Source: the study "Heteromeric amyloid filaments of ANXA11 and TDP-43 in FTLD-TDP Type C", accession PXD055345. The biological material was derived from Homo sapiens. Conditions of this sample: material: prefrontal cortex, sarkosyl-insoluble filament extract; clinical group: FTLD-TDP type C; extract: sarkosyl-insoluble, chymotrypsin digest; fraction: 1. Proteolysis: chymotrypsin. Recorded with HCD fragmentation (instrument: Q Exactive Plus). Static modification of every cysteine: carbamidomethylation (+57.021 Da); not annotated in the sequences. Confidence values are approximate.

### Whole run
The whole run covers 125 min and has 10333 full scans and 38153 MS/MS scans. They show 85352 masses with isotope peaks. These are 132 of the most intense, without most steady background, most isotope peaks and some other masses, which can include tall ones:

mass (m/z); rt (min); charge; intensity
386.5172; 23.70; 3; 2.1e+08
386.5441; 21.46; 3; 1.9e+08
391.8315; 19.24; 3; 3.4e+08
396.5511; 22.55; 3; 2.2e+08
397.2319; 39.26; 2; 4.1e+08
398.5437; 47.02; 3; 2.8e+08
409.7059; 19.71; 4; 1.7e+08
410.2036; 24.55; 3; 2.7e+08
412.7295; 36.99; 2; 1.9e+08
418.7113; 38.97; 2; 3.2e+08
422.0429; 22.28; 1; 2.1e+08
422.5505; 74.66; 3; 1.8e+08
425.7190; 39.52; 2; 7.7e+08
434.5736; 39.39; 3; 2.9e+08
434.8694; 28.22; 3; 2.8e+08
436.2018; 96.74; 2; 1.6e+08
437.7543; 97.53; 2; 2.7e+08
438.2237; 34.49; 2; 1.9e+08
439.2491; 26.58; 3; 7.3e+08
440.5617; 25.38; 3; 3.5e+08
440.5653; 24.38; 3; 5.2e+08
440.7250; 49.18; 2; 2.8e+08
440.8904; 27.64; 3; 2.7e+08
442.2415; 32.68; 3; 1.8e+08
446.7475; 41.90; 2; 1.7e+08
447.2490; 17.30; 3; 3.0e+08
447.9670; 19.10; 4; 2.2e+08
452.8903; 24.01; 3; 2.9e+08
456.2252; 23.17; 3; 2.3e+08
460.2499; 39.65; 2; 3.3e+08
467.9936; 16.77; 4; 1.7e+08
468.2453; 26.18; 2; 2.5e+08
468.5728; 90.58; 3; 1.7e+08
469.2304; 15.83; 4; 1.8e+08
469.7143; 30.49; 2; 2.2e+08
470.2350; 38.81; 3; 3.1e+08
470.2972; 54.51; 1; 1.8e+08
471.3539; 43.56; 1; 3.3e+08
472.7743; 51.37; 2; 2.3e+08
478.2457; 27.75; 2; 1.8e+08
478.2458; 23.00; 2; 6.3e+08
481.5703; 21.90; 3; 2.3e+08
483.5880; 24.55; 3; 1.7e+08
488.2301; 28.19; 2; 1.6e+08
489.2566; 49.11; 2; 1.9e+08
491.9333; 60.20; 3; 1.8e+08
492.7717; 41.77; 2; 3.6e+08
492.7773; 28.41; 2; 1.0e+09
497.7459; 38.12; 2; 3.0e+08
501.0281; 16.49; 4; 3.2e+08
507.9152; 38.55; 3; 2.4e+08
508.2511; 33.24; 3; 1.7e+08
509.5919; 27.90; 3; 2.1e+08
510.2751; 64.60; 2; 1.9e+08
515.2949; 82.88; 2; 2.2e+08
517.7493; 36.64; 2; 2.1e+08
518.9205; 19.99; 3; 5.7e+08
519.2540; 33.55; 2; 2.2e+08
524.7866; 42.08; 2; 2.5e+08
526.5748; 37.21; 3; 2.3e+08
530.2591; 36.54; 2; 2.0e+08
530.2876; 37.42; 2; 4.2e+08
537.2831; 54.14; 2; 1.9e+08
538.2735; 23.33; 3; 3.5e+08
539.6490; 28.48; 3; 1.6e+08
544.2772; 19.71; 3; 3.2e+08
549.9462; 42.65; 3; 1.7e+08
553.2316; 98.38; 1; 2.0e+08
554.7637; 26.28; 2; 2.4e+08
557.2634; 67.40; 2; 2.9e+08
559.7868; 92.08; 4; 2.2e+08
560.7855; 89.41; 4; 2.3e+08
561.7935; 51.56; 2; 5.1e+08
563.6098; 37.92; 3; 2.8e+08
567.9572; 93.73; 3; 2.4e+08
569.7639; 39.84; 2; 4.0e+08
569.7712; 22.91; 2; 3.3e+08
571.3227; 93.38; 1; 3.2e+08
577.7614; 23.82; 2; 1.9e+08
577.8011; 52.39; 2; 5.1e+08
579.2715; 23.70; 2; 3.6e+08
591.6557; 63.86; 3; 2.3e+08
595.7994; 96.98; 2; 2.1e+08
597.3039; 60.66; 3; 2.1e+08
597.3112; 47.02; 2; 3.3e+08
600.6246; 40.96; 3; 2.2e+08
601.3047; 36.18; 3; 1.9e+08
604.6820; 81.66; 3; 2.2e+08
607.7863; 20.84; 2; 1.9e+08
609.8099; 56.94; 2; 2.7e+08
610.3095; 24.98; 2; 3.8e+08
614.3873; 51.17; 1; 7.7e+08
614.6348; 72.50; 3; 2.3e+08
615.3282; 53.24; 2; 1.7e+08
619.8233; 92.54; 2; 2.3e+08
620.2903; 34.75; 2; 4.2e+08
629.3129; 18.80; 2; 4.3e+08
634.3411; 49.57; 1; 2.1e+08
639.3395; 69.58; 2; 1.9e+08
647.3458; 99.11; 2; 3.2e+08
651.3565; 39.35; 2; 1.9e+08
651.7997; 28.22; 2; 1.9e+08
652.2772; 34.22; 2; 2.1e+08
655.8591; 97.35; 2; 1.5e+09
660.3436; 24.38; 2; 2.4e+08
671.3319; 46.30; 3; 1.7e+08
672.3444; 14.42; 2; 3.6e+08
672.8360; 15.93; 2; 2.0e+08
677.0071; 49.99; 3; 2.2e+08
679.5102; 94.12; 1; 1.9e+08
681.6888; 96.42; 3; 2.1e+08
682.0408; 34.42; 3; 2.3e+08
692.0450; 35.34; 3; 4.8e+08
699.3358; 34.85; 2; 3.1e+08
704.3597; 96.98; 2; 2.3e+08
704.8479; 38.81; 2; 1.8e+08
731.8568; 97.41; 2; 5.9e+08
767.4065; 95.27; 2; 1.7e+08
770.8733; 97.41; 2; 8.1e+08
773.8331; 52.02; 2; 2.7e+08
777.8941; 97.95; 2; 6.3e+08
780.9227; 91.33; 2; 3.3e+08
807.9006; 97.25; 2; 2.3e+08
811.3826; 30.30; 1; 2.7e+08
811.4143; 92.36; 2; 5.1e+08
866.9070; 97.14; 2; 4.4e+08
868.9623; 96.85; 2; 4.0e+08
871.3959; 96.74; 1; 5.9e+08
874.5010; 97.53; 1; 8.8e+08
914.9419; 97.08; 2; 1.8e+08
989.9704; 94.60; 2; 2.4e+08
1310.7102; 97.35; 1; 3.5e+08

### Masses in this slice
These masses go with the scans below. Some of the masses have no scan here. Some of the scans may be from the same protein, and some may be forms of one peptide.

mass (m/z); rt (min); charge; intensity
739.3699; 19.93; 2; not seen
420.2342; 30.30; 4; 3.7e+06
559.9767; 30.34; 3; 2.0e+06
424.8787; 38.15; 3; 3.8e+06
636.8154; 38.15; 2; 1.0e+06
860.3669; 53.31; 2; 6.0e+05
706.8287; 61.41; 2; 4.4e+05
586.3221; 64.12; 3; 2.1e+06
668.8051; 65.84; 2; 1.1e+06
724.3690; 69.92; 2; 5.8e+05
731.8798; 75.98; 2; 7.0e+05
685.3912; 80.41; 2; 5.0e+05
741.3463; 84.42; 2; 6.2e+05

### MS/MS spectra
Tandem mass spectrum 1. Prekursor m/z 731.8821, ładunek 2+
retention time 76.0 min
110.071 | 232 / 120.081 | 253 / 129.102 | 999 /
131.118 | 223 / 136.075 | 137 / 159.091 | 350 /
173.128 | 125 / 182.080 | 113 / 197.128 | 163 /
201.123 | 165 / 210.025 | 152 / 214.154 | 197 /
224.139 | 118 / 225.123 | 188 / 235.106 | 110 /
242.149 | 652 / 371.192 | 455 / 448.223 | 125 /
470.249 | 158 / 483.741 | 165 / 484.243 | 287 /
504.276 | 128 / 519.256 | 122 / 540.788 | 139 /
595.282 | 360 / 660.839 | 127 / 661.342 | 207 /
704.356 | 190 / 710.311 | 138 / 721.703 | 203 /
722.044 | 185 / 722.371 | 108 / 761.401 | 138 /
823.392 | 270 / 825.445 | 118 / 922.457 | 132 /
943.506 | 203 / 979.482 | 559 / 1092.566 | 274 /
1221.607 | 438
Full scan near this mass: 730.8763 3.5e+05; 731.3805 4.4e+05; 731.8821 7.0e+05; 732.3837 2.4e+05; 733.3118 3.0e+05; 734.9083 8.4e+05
Match: LQEIGVLDQREY [confident, 99%]
Protein: ATP-dependent RNA helicase DHX30 (DHX30, Q7L2E3)
Annotated peaks: 136.075 -> imm Y; 182.080 -> y1; 214.154 -> a2; 224.139 -> b2-H2O; 225.123 -> b2-NH3; 242.149 -> b2; 371.192 -> b3; 595.282 -> y4; 710.311 -> y5; 823.392 -> y6; 922.457 -> y7; 979.482 -> y8; 1092.566 -> y9; 1221.607 -> y10

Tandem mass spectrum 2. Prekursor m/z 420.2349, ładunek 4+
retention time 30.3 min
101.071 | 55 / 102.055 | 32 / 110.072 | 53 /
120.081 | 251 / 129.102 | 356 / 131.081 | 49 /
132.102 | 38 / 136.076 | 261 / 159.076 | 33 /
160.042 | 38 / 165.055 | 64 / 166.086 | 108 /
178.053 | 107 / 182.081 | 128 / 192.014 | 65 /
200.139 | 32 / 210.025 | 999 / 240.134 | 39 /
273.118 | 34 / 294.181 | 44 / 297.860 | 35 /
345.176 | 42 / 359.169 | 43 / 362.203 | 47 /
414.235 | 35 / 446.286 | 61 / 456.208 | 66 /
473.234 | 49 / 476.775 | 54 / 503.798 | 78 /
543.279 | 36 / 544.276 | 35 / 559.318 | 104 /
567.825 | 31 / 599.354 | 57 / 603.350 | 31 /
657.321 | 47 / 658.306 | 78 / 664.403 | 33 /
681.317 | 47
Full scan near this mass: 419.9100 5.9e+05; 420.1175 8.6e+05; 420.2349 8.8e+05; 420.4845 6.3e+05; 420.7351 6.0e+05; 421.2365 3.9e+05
Match: KTDQAQDVKKIEKF [confident, 99%]
Protein: Signal recognition particle 9 kDa protein (SRP9, P49458)
Annotated peaks: 101.071 -> imm Q; 102.055 -> imm E; 120.081 -> imm F; 166.086 -> y1; 294.181 -> y2; 297.860 -> y7+++; 345.176 -> b3; 446.286 -> y7++; 456.208 -> b4-NH3; 473.234 -> b4; 503.798 -> y8++; 544.276 -> b5; 559.318 -> y9-NH3++; 567.825 -> y9++; 603.350 -> y10++; 664.403 -> y5

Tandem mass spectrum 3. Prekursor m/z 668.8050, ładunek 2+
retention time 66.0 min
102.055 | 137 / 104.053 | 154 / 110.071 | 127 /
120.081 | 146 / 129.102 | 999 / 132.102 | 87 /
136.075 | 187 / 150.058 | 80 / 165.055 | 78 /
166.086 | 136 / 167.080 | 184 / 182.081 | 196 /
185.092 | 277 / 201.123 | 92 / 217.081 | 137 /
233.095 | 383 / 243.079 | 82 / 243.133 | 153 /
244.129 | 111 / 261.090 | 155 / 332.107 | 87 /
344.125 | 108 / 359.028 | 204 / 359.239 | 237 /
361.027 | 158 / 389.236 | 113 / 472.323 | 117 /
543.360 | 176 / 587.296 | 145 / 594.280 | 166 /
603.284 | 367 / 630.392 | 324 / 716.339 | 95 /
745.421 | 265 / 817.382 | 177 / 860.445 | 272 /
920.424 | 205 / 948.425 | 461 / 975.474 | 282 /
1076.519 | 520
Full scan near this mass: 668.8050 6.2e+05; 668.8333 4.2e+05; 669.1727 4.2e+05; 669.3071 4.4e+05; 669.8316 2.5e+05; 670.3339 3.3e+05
Match: EMTDDDSAIRAL [confident, 99%]
Protein: ATP-dependent RNA helicase DHX30 (DHX30, Q7L2E3)
Annotated peaks: 102.055 -> a1; 104.053 -> imm M; 132.102 -> y1; 233.095 -> a2; 243.079 -> b2-H2O; 261.090 -> b2; 332.107 -> int TDD; 344.125 -> b3-H2O; 359.239 -> y3; 472.323 -> y4; 543.360 -> y5; 630.392 -> y6; 745.421 -> y7; 860.445 -> y8; 975.474 -> y9; 1076.519 -> y10
Another precursor seems to contribute: RALMDETMKEL, charge 2, m/z 668.83; its peaks: 389.236 -> y3; 587.296 -> b5; 716.339 -> b6; 817.382 -> b7; 948.425 -> b8

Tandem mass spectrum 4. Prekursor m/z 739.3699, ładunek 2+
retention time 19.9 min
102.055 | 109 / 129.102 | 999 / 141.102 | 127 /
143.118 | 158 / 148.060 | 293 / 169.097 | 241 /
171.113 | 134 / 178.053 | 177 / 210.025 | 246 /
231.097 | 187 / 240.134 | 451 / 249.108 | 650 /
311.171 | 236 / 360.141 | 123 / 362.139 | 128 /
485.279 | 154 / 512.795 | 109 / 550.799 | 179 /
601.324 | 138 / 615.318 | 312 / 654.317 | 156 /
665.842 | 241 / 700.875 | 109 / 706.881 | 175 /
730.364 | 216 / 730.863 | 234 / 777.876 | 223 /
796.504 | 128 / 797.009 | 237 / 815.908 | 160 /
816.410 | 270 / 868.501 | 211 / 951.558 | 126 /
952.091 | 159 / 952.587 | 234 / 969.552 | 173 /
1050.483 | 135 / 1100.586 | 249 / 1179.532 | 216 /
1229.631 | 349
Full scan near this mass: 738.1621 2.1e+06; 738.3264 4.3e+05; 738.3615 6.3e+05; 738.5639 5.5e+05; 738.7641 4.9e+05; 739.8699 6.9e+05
Match: VAKEARNVTMETE [confident, 99%]
Protein: Signal recognition particle 9 kDa protein (SRP9, P49458)
Annotated peaks: 102.055 -> imm E; 143.118 -> a2; 148.060 -> y1; 171.113 -> b2; 231.097 -> y2-H2O; 249.108 -> y2; 360.141 -> y3-H2O; 362.139 -> int TME; 485.279 -> b9++; 550.799 -> b10++; 615.318 -> b11++; 654.317 -> y11++; 665.842 -> b12++; 730.364 -> precursor-H2O++; 730.863 -> precursor-NH3++; 868.501 -> b8; 969.552 -> b9; 1050.483 -> y9; 1100.586 -> b10; 1179.532 -> y10; 1229.631 -> b11

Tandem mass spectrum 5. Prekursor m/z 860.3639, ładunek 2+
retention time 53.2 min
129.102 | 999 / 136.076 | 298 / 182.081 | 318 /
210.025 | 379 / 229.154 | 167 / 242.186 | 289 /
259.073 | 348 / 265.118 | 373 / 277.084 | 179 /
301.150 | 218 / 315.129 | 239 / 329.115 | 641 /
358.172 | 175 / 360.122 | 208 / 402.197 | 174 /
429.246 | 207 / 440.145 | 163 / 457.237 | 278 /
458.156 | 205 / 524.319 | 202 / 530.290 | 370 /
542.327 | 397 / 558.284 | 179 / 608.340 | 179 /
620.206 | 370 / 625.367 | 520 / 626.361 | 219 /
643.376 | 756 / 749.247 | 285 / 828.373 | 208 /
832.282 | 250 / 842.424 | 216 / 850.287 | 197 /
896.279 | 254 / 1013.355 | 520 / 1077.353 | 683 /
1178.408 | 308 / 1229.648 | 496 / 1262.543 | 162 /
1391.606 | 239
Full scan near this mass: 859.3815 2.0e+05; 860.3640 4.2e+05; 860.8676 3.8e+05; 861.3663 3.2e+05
Match: IKNSVTPDM(+15.99)MEEM(+15.99)Y [leaning, 65%] / IKNSVTPDMM(+15.99)EEM(+15.99)Y [doubtful, 20%]
The site of the modification is ambiguous.
Protein: Large ribosomal subunit protein uL18 (RPL5, P46777)
Annotated peaks under the best match: 136.076 -> imm Y; 182.081 -> y1; 242.186 -> b2; 259.073 -> int EM(+15.99)-H2O; 265.118 -> y2-CH4SO; 277.084 -> int EM(+15.99); 301.150 -> int NSV; 329.115 -> y2; 360.122 -> int PDM(+15.99); 402.197 -> int NSVT; 429.246 -> int KNSV; 440.145 -> y3-H2O; 458.156 -> y3; 524.319 -> b5-H2O; 542.327 -> b5; 620.206 -> int PDM(+15.99)ME; 625.367 -> b6-H2O; 643.376 -> b6; 749.247 -> int PDM(+15.99)MEE; 1013.355 -> y8-CH4SO; 1077.353 -> y8; 1178.408 -> y9; 1391.606 -> b12

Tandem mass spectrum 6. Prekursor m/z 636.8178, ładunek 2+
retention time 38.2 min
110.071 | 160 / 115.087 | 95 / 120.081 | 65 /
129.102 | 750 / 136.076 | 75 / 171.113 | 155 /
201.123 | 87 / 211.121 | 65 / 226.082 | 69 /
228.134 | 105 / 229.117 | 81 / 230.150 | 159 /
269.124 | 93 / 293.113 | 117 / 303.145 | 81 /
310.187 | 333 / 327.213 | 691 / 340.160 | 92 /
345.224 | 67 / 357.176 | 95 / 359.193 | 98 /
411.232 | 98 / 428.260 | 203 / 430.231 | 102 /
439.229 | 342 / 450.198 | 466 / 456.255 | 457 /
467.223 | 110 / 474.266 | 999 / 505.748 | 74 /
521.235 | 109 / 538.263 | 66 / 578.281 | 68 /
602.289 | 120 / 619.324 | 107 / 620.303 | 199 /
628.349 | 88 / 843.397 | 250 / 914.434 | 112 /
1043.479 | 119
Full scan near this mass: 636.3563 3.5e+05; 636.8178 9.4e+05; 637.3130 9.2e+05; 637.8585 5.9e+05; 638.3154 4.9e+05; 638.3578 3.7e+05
Match: TKEAPSIENHF [fairly confident, 90%]
Protein: Mitochondrial protein C2orf69 (C2orf69, Q8N8R5)
Annotated peaks: 110.071 -> imm H; 120.081 -> imm F; 230.150 -> b2; 303.145 -> y2; 359.193 -> b3; 430.231 -> b4; 843.397 -> y7; 914.434 -> y8; 1043.479 -> y9

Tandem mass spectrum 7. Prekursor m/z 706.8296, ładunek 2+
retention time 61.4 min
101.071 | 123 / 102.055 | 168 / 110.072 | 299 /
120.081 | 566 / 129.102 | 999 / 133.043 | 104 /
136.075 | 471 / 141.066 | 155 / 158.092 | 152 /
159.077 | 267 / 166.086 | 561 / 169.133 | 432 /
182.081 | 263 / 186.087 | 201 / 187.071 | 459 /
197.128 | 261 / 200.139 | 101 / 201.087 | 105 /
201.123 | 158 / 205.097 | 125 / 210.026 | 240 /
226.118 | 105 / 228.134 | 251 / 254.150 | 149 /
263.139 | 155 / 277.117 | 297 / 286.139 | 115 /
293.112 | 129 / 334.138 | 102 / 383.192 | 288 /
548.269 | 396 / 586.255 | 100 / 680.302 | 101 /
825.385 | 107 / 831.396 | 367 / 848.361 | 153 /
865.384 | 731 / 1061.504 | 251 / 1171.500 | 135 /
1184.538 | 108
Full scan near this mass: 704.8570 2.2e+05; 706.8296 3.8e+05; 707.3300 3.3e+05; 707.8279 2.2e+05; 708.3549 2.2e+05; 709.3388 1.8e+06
Match: KVCYEGQPVGEF [fairly confident, 90%]
Protein: Glycerol-3-phosphate dehydrogenase [NAD(+)], cytoplasmic (GPD1, P21695)
Annotated peaks: 101.071 -> imm Q; 102.055 -> imm E; 120.081 -> imm F; 133.043 -> imm C(cam); 136.075 -> imm Y; 166.086 -> y1; 254.150 -> int PVG; 277.117 -> y2-H2O; 286.139 -> int VGE; 334.138 -> y3-H2O; 383.192 -> int PVGE; 548.269 -> y5; 680.302 -> b5; 848.361 -> b7-NH3; 865.384 -> b7; 1061.504 -> b9

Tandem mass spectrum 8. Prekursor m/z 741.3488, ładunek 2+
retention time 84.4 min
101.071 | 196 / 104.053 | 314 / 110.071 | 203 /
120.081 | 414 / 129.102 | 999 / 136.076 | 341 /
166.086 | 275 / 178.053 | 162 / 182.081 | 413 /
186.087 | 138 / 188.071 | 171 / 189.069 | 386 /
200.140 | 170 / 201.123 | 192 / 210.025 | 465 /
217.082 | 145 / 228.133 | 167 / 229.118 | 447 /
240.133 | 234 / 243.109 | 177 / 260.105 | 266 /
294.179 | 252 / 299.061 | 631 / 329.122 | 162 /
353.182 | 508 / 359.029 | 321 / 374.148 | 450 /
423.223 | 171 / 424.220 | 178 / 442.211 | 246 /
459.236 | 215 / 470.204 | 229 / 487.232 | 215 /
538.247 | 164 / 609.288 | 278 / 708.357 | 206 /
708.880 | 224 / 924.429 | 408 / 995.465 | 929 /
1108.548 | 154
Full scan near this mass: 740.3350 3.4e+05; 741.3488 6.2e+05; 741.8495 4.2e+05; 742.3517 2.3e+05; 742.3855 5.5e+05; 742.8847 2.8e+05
Match: MGANIASEVADEKF [confident, 99%]
Protein: Glycerol-3-phosphate dehydrogenase [NAD(+)], cytoplasmic (GPD1, P21695)
Annotated peaks: 104.053 -> imm M; 120.081 -> imm F; 166.086 -> y1; 186.087 -> int AN; 189.069 -> b2; 200.140 -> int NI-CO; 201.123 -> int EV-CO; 217.082 -> int SE; 228.133 -> int NI; 229.118 -> int EV; 243.109 -> int GAN; 260.105 -> b3; 294.179 -> y2; 374.148 -> b4; 423.223 -> y3; 459.236 -> a5; 470.204 -> b5-NH3; 487.232 -> b5; 538.247 -> y4; 609.288 -> y5; 708.357 -> y6; 924.429 -> y8; 995.465 -> y9; 1108.548 -> y10

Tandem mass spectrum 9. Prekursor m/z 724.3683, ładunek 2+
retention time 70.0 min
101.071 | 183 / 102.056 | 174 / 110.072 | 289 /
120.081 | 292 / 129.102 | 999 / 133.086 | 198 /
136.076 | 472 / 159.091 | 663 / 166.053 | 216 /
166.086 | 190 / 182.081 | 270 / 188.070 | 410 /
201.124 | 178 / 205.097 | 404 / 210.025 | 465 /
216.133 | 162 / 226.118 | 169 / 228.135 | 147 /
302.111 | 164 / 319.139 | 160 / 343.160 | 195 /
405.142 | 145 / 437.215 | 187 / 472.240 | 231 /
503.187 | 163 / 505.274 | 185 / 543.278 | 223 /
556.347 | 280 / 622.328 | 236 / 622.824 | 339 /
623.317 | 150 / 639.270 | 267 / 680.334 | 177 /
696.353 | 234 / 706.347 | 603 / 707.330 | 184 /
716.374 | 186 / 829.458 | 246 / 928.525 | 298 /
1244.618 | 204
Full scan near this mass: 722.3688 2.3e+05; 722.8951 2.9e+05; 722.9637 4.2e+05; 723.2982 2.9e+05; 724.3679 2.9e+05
Match: (+42.01)-ASKKVCIVGSGNW [confident, 98%]
Protein: Glycerol-3-phosphate dehydrogenase [NAD(+)], cytoplasmic (GPD1, P21695)
Annotated peaks: 159.091 -> imm W; 205.097 -> y1; 302.111 -> y2-NH3; 319.139 -> y2; 503.187 -> y5-NH3; 556.347 -> b5; 622.328 -> b12++; 716.374 -> b6; 829.458 -> b7; 928.525 -> b8

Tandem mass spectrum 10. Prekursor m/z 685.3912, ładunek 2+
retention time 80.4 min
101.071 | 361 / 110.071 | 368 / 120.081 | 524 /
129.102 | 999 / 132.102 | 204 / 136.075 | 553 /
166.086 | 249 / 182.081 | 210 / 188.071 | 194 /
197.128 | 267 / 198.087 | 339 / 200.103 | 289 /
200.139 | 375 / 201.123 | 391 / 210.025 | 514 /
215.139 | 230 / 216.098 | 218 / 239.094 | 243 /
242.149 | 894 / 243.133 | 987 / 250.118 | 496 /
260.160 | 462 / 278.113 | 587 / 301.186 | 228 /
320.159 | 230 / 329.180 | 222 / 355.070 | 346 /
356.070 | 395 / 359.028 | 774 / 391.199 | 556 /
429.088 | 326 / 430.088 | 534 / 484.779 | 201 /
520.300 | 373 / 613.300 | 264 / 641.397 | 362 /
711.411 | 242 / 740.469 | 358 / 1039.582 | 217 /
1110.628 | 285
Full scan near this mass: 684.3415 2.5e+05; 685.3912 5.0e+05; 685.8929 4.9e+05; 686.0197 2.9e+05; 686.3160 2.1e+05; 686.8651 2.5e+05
Match: GSAIAKIVGGNAAQL [confident, 99%]
Protein: Glycerol-3-phosphate dehydrogenase [NAD(+)], cytoplasmic (GPD1, P21695)
Annotated peaks: 101.071 -> imm Q; 132.102 -> y1; 198.087 -> b3-H2O; 216.098 -> b3; 242.149 -> y2-H2O; 243.133 -> y2-NH3; 260.160 -> y2; 301.186 -> a4; 329.180 -> b4; 484.779 -> b11++; 520.300 -> b12++; 613.300 -> y7-NH3; 641.397 -> b7; 740.469 -> b8; 1039.582 -> b12; 1110.628 -> b13

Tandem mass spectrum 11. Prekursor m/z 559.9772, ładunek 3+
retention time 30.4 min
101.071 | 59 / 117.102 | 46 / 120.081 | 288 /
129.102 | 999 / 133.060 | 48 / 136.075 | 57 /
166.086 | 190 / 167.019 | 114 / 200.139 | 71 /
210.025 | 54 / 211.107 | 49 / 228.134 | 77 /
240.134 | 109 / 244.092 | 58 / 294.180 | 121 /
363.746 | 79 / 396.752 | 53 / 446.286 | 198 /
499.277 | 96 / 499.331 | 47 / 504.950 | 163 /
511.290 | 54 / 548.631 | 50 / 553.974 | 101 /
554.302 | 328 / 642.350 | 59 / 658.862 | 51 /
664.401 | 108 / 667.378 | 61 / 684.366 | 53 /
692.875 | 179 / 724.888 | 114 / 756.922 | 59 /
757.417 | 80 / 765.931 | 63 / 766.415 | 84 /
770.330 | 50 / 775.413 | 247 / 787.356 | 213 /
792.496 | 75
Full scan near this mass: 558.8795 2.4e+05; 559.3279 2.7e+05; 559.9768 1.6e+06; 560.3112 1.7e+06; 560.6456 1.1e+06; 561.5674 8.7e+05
Same neutral mass as scan 2, in a different charge state and at about the same time. The peaks in common include that scan's y1, y2, y5 and y7++.
Match: KTDQAQDVKKIEKF [confident, 99%]
Protein: Signal recognition particle 9 kDa protein (SRP9, P49458)
Annotated peaks: 101.071 -> imm Q; 120.081 -> imm F; 166.086 -> y1; 244.092 -> int DQ; 294.180 -> y2; 396.752 -> y6++; 446.286 -> y7++; 553.974 -> precursor-H2O+++; 554.302 -> precursor-NH3+++; 658.862 -> y11-NH3++; 664.401 -> y5; 667.378 -> y11++; 684.366 -> b12-NH3++; 692.875 -> b12++; 724.888 -> y12++; 756.922 -> b13++; 757.417 -> b13++ isotope; 766.415 -> y13-H2O++; 770.330 -> b7-NH3; 775.413 -> y13++; 787.356 -> b7; 792.496 -> y6

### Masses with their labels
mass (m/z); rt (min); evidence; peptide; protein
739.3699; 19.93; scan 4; VAKEARNVTMETE; SRP9
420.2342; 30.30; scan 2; KTDQAQDVKKIEKF; SRP9
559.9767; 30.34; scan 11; KTDQAQDVKKIEKF; SRP9
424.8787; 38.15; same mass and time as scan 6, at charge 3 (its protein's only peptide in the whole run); TKEAPSIENHF; C2orf69 (rests on one peptide)
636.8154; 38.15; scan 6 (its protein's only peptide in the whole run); TKEAPSIENHF; C2orf69 (rests on one peptide)
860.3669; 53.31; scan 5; IKNSVTPDM(+15.99)MEEM(+15.99)Y (site uncertain); RPL5
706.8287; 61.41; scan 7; KVCYEGQPVGEF; GPD1
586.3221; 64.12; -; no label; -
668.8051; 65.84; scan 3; EMTDDDSAIRAL; DHX30
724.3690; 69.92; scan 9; (+42.01)-ASKKVCIVGSGNW; GPD1
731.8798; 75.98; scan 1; LQEIGVLDQREY; DHX30
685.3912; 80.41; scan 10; GSAIAKIVGGNAAQL; GPD1
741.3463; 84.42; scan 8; MGANIASEVADEKF; GPD1

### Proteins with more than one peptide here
- Scans 1 and 3: 2 peptides of ATP-dependent RNA helicase DHX30 (DHX30, Q7L2E3). These scans cover residues 228-239 and 855-866 of its 1194 residues.
- Scans 2, 4 and 11: 2 peptides of Signal recognition particle 9 kDa protein (SRP9, P49458). These scans cover residues 52-65 and 74-86 of its 86 residues.
- Scans 7, 8, 9 and 10: 4 peptides of Glycerol-3-phosphate dehydrogenase [NAD(+)], cytoplasmic (GPD1, P21695). These scans cover residues 2-29, 148-161 and 327-338 of its 349 residues.